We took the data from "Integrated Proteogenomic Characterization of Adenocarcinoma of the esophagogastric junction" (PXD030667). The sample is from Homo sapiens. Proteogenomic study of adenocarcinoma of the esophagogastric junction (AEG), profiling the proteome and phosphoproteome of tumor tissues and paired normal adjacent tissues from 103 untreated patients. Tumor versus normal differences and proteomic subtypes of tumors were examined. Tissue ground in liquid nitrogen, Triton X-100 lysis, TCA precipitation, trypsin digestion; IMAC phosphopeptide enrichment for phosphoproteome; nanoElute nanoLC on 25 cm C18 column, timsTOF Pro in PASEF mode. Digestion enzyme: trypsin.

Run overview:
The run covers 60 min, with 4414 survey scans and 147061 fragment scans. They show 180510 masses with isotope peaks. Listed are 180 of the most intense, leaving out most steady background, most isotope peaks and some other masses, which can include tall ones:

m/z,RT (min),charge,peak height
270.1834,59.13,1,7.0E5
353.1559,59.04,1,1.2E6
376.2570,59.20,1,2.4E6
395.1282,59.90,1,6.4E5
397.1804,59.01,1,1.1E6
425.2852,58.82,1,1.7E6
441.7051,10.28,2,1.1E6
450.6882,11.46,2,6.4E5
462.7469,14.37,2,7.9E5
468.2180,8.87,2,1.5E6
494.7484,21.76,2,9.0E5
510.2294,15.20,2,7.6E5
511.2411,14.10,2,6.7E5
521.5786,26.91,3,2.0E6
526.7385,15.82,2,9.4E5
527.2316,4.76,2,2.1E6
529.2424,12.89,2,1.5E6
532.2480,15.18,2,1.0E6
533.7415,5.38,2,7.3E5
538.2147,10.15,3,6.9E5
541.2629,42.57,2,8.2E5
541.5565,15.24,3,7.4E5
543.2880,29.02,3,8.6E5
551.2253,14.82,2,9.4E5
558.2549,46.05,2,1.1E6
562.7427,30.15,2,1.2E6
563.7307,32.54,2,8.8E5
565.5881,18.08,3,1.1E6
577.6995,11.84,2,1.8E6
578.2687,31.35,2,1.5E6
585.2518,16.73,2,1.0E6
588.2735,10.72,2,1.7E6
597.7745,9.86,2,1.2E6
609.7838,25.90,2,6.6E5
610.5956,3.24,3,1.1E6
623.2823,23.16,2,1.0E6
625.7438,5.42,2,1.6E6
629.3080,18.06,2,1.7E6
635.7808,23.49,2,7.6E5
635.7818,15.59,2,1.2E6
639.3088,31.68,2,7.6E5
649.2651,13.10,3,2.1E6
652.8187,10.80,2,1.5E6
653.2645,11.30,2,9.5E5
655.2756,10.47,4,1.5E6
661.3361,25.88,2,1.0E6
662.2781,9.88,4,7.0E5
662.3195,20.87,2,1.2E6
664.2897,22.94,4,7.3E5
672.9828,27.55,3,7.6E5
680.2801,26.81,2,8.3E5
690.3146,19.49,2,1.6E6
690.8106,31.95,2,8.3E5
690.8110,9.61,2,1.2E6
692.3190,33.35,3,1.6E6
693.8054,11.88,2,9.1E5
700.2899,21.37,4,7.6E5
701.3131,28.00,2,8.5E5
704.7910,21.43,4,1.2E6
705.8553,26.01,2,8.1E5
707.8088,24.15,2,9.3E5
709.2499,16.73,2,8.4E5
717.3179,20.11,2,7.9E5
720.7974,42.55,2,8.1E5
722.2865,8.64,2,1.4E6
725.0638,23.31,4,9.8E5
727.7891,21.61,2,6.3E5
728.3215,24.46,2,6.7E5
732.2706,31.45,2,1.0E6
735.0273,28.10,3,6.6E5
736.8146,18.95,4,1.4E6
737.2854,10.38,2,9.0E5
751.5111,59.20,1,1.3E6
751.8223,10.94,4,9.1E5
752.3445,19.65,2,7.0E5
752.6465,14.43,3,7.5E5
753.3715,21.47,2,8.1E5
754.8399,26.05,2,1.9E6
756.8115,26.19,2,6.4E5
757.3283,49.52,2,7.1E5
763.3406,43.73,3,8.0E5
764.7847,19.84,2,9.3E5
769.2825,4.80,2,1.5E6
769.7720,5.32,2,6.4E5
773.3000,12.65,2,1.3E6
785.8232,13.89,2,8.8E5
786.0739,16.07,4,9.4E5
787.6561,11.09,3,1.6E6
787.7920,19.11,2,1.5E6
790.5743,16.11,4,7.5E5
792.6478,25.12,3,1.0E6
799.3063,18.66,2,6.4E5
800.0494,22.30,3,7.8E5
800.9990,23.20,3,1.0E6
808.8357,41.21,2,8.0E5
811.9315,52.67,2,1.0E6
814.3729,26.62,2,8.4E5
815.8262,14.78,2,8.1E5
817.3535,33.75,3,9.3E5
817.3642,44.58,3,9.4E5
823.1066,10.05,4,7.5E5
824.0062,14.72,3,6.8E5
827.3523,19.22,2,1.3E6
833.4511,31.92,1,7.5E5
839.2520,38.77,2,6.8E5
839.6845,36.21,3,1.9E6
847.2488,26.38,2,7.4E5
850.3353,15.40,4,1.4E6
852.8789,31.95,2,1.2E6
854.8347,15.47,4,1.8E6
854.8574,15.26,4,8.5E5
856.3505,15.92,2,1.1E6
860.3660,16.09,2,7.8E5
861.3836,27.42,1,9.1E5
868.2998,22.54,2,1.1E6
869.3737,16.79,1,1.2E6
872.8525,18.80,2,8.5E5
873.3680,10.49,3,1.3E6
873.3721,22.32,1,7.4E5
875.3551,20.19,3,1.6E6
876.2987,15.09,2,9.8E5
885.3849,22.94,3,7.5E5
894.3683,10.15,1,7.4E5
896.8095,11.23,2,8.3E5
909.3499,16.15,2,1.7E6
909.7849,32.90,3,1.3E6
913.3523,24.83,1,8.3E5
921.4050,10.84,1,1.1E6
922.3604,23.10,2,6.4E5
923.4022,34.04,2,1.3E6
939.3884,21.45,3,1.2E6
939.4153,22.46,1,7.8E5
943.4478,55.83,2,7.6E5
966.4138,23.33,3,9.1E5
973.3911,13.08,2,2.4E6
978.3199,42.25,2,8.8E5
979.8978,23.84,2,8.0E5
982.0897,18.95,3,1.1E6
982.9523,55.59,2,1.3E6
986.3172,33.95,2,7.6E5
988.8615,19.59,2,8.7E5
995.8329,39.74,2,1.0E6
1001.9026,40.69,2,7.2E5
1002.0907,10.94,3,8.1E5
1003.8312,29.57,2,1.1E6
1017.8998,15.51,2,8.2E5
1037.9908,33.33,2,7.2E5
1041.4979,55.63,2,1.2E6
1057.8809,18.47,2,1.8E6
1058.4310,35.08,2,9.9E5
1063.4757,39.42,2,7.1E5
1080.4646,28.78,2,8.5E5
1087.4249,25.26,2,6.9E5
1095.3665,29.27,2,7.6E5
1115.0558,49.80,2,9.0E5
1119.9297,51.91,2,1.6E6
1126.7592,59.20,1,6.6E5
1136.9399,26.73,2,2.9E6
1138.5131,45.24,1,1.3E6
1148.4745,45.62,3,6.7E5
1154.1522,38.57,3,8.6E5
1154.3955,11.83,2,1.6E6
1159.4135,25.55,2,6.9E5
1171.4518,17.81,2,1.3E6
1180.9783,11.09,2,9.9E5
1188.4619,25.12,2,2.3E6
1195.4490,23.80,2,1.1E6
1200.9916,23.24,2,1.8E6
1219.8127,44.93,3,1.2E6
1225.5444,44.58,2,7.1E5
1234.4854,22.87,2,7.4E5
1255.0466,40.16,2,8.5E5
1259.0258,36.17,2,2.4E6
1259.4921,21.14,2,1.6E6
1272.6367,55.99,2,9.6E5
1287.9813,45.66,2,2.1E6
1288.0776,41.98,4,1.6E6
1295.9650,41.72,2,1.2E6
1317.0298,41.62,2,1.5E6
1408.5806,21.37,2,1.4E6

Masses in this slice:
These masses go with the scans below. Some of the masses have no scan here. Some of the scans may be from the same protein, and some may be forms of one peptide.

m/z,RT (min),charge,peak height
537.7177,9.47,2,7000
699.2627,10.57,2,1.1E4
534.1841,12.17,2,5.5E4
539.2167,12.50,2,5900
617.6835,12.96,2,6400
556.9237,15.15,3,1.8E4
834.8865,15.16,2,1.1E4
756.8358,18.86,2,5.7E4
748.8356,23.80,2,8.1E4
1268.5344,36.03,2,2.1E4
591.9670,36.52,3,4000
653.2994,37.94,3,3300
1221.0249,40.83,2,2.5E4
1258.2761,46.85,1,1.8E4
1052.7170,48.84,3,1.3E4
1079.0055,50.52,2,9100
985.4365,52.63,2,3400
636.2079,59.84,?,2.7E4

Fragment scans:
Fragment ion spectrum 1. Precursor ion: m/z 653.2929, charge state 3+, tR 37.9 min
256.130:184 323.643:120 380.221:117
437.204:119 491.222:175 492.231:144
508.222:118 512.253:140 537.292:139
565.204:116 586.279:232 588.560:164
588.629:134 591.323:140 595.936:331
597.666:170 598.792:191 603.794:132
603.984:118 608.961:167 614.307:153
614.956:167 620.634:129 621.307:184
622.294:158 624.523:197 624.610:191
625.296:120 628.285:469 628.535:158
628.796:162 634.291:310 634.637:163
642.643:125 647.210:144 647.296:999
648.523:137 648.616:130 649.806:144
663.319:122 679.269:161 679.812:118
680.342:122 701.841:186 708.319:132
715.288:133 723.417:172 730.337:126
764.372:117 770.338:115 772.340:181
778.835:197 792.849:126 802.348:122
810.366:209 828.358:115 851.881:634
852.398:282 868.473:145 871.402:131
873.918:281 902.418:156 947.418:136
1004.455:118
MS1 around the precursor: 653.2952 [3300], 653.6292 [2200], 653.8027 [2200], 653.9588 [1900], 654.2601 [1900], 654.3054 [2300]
First choice: GPTTGEGALDLSDVHS[Phospho]PPK (90%)
From: Centrosomal protein 43 (CEP43, O95684)
Identified fragments: 508.222 [y4]; 679.812 [y12^2+]; 708.319 [y13^2+ +G]; 851.881 [y16^2+ +TGE]; 902.418 [y17^2+ +T]; 634.291 [y18^3+ +P]; 256.130 [b3 +GPT]; 792.849 [y15-NH3^2+]; 620.634 [parent-H3PO4^3+]; 647.296 [parent-H2O^3+]

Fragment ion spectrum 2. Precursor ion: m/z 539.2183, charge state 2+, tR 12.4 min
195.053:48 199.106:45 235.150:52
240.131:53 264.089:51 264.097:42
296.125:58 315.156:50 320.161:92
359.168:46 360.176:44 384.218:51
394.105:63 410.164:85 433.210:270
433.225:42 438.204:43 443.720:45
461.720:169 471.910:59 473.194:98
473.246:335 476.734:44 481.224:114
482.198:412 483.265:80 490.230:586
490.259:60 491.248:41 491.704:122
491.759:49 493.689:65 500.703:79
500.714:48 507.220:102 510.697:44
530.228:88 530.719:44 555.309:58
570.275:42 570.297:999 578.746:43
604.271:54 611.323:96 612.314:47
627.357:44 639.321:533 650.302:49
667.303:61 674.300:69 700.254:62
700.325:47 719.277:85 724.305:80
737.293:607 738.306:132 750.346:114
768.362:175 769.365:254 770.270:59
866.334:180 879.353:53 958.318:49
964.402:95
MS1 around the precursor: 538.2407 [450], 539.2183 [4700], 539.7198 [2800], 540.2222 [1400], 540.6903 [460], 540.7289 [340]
First choice: GGPES[Phospho]PPSNR (99%)
From: Rho GTPase-activating protein SYDE1 (SYDE1, Q6ZW31)
Identified fragments: 473.246 [y4]; 570.297 [y5 +P]; 737.293 [y6 +S[Phospho]]; 866.334 [y7 +E]; 482.198 [y8^2+ +P]; 359.168 [y3-NH3]; 639.321 [y6-H3PO4]; 719.277 [y6-H2O]; 320.161 [y6-H3PO4^2+]; 768.362 [y7-H3PO4]; 433.210 [y8-H3PO4^2+]; 473.194 [y8-H2O^2+]; 461.720 [y9-H3PO4^2+]; 410.164 [b5-H3PO4]; 507.220 [b6-H3PO4]; 604.271 [b7-H3PO4]; 490.230 [parent-H3PO4^2+]

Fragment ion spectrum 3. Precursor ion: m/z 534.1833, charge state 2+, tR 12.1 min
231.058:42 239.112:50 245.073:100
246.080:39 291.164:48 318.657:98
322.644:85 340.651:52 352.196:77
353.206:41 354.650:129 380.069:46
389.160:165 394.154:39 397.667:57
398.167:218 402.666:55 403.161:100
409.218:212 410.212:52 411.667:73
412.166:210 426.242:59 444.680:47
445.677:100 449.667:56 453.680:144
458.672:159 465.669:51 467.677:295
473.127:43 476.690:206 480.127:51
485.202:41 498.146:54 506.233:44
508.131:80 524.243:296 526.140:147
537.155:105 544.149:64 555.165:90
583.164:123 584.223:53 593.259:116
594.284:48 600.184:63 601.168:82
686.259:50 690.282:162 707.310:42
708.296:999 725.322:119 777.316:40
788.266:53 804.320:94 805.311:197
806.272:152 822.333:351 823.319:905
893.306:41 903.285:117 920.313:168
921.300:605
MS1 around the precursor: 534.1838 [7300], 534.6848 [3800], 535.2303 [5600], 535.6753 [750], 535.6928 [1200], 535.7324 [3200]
First choice: HTLGDS[Phospho]DNE (99%)
From: Ferritin heavy chain (FTH1, P02794)
Identified fragments: 239.112 [b2 +HT]; 352.196 [b3 +L]; 409.218 [b4 +G]; 524.243 [b5 +D]; 806.272 [b7 +S[Phospho]D]; 920.313 [b8 +N]; 245.073 [y2-NH3]; 506.233 [b5-H2O]; 593.259 [b6-H3PO4]; 708.296 [b7-H3PO4]; 788.266 [b7-H2O]; 354.650 [b7-H3PO4^2+]; 822.333 [b8-H3PO4]; 903.285 [b8-NH3]; 411.667 [b8-H3PO4^2+]; 485.202 [parent-H3PO4^2+]

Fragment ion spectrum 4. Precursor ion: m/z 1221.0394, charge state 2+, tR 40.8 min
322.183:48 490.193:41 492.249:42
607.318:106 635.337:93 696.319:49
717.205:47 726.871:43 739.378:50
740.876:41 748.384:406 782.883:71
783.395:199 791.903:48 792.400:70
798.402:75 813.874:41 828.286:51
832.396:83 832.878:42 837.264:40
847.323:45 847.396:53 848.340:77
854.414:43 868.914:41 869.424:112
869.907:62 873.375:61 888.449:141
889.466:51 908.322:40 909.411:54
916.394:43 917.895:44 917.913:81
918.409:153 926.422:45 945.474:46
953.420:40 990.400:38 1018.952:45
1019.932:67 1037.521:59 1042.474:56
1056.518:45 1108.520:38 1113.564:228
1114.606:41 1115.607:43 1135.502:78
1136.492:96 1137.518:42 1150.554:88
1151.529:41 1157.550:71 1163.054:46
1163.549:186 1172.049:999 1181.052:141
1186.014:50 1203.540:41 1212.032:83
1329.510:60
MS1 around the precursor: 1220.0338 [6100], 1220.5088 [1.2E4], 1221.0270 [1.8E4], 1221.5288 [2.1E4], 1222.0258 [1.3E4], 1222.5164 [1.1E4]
First choice: AGYLSDGDS[Phospho]PERPAGPPSPTSFR (99%)
From: Rho GTPase-activating protein SYDE1 (SYDE1, Q6ZW31)
Identified fragments: 322.183 [y2 +FR]; 607.318 [y5 +PTS]; 888.449 [y8 +PPS]; 945.474 [y9 +G]; 1113.564 [y11 +PA]; 635.337 [y12^2+ +R]; 748.384 [y14^2+ +PE]; 917.913 [y17^2+ +GDS[Phospho]]; 1018.952 [y19^2+ +SD]; 492.249 [b5]; 917.895 [b18^2+]; 739.378 [y14-H2O^2+]; 782.883 [y15-H3PO4^2+]; 909.411 [y17-NH3^2+]; 926.422 [y18-H3PO4^2+]; 848.340 [b9-H3PO4]; 868.914 [b18-H3PO4^2+]; 1172.049 [parent-H3PO4^2+]; 1212.032 [parent-H2O^2+]; 918.409 [y17^2+ iso1]

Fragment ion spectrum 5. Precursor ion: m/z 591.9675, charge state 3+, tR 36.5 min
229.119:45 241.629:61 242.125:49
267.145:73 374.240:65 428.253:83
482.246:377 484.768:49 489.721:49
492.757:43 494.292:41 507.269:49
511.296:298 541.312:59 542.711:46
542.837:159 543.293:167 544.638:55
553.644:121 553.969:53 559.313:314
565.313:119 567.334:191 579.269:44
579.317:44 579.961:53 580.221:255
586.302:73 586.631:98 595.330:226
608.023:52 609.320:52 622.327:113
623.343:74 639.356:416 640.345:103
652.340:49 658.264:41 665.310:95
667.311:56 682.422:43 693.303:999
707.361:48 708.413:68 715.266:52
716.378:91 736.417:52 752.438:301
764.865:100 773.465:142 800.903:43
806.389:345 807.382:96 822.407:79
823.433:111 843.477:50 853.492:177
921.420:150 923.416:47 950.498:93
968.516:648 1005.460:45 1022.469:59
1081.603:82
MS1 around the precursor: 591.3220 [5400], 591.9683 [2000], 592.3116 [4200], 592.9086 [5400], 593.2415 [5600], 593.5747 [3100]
First choice: RQS[Phospho]QLIDTLQHQVK (99%)
From: Uveal autoantigen with coiled-coil domains and ankyrin repeats (UACA, Q9BZF9)
Identified fragments: 374.240 [y3 +QVK]; 511.296 [y4 +H]; 639.356 [y5 +Q]; 752.438 [y6 +L]; 853.492 [y7 +T]; 968.516 [y8 +D]; 484.768 [y8^2+]; 1081.603 [y9 +I]; 541.312 [y9^2+]; 580.221 [b4]; 693.303 [b5 +L]; 806.389 [b6 +I]; 921.420 [b7 +D]; 1022.469 [b8 +T]; 764.865 [b12^2+]; 622.327 [y5-NH3]; 950.498 [y8-H2O]; 800.903 [y13-NH3^2+]; 482.246 [b4-H3PO4]; 241.629 [b4-H3PO4^2+]; 595.330 [b5-H3PO4]; 708.413 [b6-H3PO4]; 823.433 [b7-H3PO4]; 665.310 [a5]; 559.313 [parent-H3PO4^3+]; 586.302 [parent-NH3^3+]; 229.119 [internal ID]; 507.269 [internal LQHQ]

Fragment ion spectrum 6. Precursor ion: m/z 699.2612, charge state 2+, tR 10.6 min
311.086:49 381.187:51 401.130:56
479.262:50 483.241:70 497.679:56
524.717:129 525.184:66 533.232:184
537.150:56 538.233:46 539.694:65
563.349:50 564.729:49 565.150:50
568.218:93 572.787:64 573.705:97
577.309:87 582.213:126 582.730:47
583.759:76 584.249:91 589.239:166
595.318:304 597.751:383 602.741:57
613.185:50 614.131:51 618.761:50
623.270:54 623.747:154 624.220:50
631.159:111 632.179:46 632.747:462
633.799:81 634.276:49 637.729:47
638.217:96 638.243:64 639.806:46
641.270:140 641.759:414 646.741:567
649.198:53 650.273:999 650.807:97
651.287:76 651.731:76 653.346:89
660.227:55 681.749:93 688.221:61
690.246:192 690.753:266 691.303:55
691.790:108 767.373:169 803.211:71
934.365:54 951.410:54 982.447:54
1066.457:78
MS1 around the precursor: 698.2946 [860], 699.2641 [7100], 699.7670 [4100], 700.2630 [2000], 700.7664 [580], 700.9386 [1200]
First choice: DKHTLGDS[Phospho]DNES (99%)
From: Ferritin heavy chain (FTH1, P02794)
Identified fragments: 631.159 [y5]; 803.211 [y7 +GD]; 381.187 [b3 +DKH]; 595.318 [b5 +TL]; 767.373 [b7 +GD]; 934.365 [b8 +S[Phospho]]; 646.741 [b11^2+ +DNE]; 614.131 [y5-NH3]; 632.747 [y11-H2O^2+]; 577.309 [b5-H2O]; 951.410 [b9-H3PO4]; 533.232 [b10-H3PO4^2+]; 573.705 [b10-NH3^2+]; 597.751 [b11-H3PO4^2+]; 637.729 [b11-H2O^2+]; 650.273 [parent-H3PO4^2+]; 690.753 [parent-NH3^2+]

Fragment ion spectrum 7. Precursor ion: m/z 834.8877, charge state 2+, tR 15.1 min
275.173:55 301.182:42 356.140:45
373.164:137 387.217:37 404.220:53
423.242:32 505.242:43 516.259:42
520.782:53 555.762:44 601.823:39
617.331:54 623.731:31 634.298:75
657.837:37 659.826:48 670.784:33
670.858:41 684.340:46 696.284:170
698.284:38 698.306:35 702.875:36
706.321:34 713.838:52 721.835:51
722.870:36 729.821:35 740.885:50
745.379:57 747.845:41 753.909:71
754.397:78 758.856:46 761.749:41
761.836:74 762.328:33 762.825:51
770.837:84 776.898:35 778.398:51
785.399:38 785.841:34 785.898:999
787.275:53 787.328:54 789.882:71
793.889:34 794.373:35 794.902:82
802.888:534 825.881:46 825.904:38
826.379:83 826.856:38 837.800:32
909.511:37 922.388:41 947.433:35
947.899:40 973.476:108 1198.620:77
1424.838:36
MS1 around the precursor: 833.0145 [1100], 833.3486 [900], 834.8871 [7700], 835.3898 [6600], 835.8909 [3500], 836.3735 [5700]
First choice: RM[Oxidation]S[Phospho]PKPELTEEQK (99%)
From: Centrin-2 (CETN2, P41208)
Identified fragments: 275.173 [y2 +QK]; 404.220 [y3 +E]; 634.298 [y5 +TE]; 973.476 [y8 +PEL]; 1198.620 [y10 +PK]; 696.284 [b5]; 922.388 [b7 +PE]; 761.836 [b12^2+]; 747.845 [y12-H2O^2+]; 373.164 [b3-H3PO4]; 785.898 [parent-H3PO4^2+]; 802.888 [parent-CH4SO^2+]; 825.881 [parent-H2O^2+]; 826.379 [parent-NH3^2+]

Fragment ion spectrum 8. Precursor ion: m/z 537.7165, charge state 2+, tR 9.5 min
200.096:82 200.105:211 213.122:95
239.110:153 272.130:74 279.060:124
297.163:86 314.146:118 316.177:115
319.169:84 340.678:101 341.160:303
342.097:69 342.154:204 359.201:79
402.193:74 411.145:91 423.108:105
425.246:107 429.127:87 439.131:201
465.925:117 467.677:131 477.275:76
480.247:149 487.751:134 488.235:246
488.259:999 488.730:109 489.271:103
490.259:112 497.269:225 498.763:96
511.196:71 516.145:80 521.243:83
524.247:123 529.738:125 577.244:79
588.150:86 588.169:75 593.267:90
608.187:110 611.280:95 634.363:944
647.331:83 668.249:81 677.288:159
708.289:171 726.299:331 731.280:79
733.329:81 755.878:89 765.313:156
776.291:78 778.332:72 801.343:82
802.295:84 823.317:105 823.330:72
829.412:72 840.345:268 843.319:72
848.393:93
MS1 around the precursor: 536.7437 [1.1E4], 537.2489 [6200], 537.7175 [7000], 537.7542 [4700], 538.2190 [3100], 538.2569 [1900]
First choice: HTLGDSDNES (75%); other (25%)
From: Ferritin heavy chain (FTH1, P02794), if the peptide is right
Identified fragments: 239.110 [b2 +HT]; 524.247 [b5 +LGD]; 611.280 [b6 +S]; 726.299 [b7 +D]; 840.345 [b8 +N]; 593.267 [b6-H2O]; 708.289 [b7-H2O]; 823.317 [b8-NH3]

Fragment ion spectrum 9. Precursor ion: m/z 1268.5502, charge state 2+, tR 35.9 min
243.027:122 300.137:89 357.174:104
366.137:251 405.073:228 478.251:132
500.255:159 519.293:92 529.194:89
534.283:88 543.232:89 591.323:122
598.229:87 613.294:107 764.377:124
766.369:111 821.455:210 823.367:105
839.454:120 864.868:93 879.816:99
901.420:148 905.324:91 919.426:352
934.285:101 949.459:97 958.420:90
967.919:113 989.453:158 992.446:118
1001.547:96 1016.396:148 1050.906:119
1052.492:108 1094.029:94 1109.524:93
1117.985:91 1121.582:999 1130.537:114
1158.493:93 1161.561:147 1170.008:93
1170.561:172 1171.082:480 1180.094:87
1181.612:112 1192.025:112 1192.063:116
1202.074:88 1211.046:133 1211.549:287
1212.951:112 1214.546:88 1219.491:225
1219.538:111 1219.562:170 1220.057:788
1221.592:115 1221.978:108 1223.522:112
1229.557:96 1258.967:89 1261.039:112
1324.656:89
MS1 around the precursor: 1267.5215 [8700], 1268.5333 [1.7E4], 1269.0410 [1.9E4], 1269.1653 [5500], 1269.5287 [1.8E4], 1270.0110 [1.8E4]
First choice: GPTTGEGALDLSDVHS[Phospho]PPKS[Phospho]PEGK (60%); other (40%)
From: Centrosomal protein 43 (CEP43, O95684), if the peptide is right
Identified fragments: 919.426 [y8]; 357.174 [b4]; 543.232 [b6 +GE]; 1214.546 [b13]; 821.455 [y8-H3PO4]; 901.420 [y8-H2O]; 766.369 [b9-H2O]; 1117.985 [b22-H3PO4^2+]; 1158.493 [b22-NH3^2+]; 1219.562 [parent-H3PO4^2+]

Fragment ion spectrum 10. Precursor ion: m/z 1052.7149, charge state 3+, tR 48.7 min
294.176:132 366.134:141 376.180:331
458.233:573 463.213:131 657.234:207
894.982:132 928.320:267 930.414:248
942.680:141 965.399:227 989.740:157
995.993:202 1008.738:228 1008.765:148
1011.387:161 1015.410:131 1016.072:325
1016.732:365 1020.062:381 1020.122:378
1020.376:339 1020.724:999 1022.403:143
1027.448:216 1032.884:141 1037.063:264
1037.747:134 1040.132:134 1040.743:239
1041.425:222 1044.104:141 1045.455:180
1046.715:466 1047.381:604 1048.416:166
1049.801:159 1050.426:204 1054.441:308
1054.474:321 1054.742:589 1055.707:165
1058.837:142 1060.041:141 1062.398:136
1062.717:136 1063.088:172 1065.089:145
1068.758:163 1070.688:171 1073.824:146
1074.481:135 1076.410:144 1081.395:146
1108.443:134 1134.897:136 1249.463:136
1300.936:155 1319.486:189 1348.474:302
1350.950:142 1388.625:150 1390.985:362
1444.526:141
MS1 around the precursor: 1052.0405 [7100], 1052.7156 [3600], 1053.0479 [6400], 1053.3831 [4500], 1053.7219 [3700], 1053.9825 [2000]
First choice: DFLSGPDYDHVTGS[Phospho]DS[Phospho]EDEDEEVGEPR (15%); DFLSGPDYDHVT[Phospho]GSDS[Phospho]EDEDEEVGEPR (15%); DFLSGPDY[Phospho]DHVTGSDS[Phospho]EDEDEEVGEPR (5%); DFLS[Phospho]GPDYDHVTGSDS[Phospho]EDEDEEVGEPR (5%); other (60%)
The peaks do not settle the modification site.
From: Rho GTPase-activating protein SYDE1 (SYDE1, Q6ZW31), if the peptide is right
Identified fragments (best match): 458.233 [y4]; 930.414 [y8]; 1390.985 [y24^2+]; 376.180 [b3 +DFL]; 463.213 [b4 +S]; 1041.425 [y9-H2O]; 1020.062 [parent-H3PO4^3+]; 1046.715 [parent-H2O^3+]

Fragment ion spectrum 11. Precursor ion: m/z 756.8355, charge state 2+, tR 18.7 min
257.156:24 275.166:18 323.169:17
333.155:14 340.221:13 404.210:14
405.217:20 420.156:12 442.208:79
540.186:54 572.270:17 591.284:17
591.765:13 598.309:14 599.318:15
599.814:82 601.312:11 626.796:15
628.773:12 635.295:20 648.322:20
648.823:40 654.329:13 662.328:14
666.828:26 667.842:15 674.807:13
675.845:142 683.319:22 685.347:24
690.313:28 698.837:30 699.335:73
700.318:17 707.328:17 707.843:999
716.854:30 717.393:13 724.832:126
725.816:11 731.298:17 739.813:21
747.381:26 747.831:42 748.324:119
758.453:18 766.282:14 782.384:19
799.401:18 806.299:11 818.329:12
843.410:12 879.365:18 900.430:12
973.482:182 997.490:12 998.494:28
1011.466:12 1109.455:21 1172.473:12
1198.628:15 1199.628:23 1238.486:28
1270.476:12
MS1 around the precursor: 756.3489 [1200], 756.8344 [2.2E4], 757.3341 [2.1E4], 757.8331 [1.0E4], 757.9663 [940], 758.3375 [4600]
Compared with scan 7, this peptide measures about 156.10 Da lighter. The peaks in common include scan 7's y2, y3, y8 and y10. Moved by the same mass: that scan's b5 to 540.186 (b4 here), b7 to 766.282 (b6 here).
First choice: M[Oxidation]S[Phospho]PKPELTEEQK (99%)
From: Centrin-2 (CETN2, P41208)
Identified fragments: 275.166 [y2 +QK]; 404.210 [y3 +E]; 747.381 [y6 +LTE]; 973.482 [y8 +PE]; 1198.628 [y10 +PK]; 599.814 [y10^2+]; 683.319 [y11^2+ +S[Phospho]]; 540.186 [b4]; 766.282 [b6 +PE]; 879.365 [b7 +L]; 1109.455 [b9 +TE]; 1238.486 [b10 +E]; 674.807 [y11-NH3^2+]; 442.208 [b4-H3PO4]; 1011.466 [b9-H3PO4]; 707.843 [parent-H3PO4^2+]; 724.832 [parent-CH4SO^2+]; 747.831 [parent-H2O^2+]; 748.324 [parent-NH3^2+]

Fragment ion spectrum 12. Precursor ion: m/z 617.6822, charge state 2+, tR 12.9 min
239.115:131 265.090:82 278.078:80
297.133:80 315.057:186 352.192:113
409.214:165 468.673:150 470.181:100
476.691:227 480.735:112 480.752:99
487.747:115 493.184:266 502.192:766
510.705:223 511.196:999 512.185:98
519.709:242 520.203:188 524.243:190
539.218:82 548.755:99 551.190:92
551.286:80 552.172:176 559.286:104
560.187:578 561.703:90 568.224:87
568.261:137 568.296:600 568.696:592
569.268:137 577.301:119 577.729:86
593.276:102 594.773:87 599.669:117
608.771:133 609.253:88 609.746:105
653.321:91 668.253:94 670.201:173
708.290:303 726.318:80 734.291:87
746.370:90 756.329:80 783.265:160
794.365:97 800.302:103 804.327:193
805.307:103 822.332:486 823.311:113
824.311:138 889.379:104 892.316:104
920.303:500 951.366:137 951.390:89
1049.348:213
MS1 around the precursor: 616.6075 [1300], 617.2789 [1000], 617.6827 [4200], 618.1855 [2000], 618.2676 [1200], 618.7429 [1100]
Against scan 3, the neutral mass is about 167.00 Da heavier. Recurring here: that scan's b2, b3, b4, b5 and b8.
First choice: HTLGDS[Phospho]DNES[Phospho] (99%)
From: Ferritin heavy chain (FTH1, P02794)
Identified fragments: 315.057 [y2 +ES[Phospho]]; 239.115 [b2 +HT]; 352.192 [b3 +L]; 409.214 [b4 +G]; 524.243 [b5 +D]; 920.303 [b8 +S[Phospho]DN]; 1049.348 [b9 +E]; 593.276 [b6-H3PO4]; 297.133 [b6-H3PO4^2+]; 708.290 [b7-H3PO4]; 822.332 [b8-H3PO4]; 951.390 [b9-H3PO4]; 892.316 [a8]; 568.696 [parent-H3PO4^2+]

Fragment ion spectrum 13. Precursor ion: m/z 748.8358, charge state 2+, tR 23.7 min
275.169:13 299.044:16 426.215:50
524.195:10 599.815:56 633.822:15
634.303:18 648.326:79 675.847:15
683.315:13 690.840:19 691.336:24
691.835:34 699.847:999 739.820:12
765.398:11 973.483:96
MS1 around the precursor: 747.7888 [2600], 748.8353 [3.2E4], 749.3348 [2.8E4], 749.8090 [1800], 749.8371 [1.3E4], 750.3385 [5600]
Relative to scan 11, the neutral mass is about 16.00 Da lighter. Shared peaks include that scan's y2, y8, y10^2+ and y11^2+. Shifted by that mass: scan 11's b4 to 524.195.
First choice: MS[Phospho]PKPELTEEQK (90%)
From: Centrin-2 (CETN2, P41208)
Identified fragments: 275.169 [y2 +QK]; 634.303 [y5 +TEE]; 973.483 [y8 +PEL]; 599.815 [y10^2+ +PK]; 683.315 [y11^2+ +S[Phospho]]; 299.044 [b2 +MS[Phospho]]; 524.195 [b4 +PK]; 426.215 [b4-H3PO4]; 765.398 [b7-H3PO4]; 699.847 [parent-H3PO4^2+]; 739.820 [parent-H2O^2+]

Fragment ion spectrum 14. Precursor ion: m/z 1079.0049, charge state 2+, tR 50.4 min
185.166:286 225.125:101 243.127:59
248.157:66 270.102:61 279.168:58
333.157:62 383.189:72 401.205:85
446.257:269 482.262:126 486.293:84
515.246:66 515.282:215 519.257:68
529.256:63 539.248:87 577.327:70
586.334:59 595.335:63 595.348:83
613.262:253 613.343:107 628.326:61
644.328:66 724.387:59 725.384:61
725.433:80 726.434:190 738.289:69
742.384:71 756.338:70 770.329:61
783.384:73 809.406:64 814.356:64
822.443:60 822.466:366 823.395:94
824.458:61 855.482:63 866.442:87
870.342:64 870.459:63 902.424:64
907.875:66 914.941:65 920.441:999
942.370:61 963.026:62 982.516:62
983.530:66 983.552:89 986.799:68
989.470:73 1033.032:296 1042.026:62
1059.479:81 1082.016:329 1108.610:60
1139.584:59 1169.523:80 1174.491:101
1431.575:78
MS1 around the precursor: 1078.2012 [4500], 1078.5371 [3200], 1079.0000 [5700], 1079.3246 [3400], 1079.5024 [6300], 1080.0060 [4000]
First choice: unidentified

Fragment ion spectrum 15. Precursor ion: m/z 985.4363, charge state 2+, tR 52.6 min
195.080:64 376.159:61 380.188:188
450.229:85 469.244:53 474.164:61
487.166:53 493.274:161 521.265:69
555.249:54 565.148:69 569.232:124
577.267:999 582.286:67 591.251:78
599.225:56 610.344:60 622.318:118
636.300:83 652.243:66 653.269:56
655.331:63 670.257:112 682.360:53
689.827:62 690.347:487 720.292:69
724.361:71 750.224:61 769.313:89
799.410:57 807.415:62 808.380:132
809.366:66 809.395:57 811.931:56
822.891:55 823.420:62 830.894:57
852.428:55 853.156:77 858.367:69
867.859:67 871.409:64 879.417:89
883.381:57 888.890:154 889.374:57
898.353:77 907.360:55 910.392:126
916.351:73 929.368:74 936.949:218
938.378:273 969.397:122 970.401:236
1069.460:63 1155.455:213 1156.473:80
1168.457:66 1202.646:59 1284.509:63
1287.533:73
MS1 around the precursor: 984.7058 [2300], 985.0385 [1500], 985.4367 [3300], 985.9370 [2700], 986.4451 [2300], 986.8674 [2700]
First choice: NC[Carbamidomethyl]AS[Phospho]PSAASQLILPDSMK (80%); NC[Carbamidomethyl]ASPS[Phospho]AASQLILPDSMK (10%)
The peaks do not settle the modification site.
From: Protein transport protein Sec24D (SEC24D, O94855)
Identified fragments (best match): 577.267 [y5]; 690.347 [y6 +L]; 1202.646 [y11]; 799.410 [y16-H3PO4^2+]; 879.417 [y17-H3PO4^2+]; 599.225 [b6-H3PO4]; 670.257 [b7-H3PO4]; 750.224 [b7-H2O]; 1069.460 [b11-H3PO4]

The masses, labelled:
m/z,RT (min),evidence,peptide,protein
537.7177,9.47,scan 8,HTLGDSDNES (uncertain),"FTH1, if the peptide is right"
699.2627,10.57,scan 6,DKHTLGDS[Phospho]DNES,FTH1
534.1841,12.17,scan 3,HTLGDS[Phospho]DNE,FTH1
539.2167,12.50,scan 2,GGPES[Phospho]PPSNR,SYDE1
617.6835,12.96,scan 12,HTLGDS[Phospho]DNES[Phospho],FTH1
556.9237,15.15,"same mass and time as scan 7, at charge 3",RM[Oxidation]S[Phospho]PKPELTEEQK,CETN2
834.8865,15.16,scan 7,RM[Oxidation]S[Phospho]PKPELTEEQK,CETN2
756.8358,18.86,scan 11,M[Oxidation]S[Phospho]PKPELTEEQK,CETN2
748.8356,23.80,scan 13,MS[Phospho]PKPELTEEQK,CETN2
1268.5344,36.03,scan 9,GPTTGEGALDLSDVHS[Phospho]PPKS[Phospho]PEGK (uncertain),"CEP43, if the peptide is right"
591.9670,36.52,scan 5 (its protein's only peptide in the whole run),RQS[Phospho]QLIDTLQHQVK,UACA (rests on one peptide)
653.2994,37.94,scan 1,GPTTGEGALDLSDVHS[Phospho]PPK,CEP43
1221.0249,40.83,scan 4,AGYLSDGDS[Phospho]PERPAGPPSPTSFR,SYDE1
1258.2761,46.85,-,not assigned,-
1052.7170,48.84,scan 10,DFLSGPDYDHVTGS[Phospho]DS[Phospho]EDEDEEVGEPR (only a guess),"SYDE1, if the peptide is right"
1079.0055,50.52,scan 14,not assigned,-
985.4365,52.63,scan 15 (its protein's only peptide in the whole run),NC[Carbamidomethyl]AS[Phospho]PSAASQLILPDSMK (site uncertain),SEC24D (rests on one peptide)
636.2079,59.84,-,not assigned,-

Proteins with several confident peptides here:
- Scans 2 and 4: 2 peptides of Rho GTPase-activating protein SYDE1 (SYDE1, Q6ZW31). These scans cover residues 227-249 and 641-650 of its 735 residues. Scan 10 may belong here too.
- Scans 3, 6 and 12: 3 peptides of Ferritin heavy chain (FTH1, P02794). These scans cover residues 172-183 of its 183 residues. Scan 8 may belong here too.
- Scans 7, 11 and 13: 2 peptides of Centrin-2 (CETN2, P41208). These scans cover residues 18-30 of its 172 residues.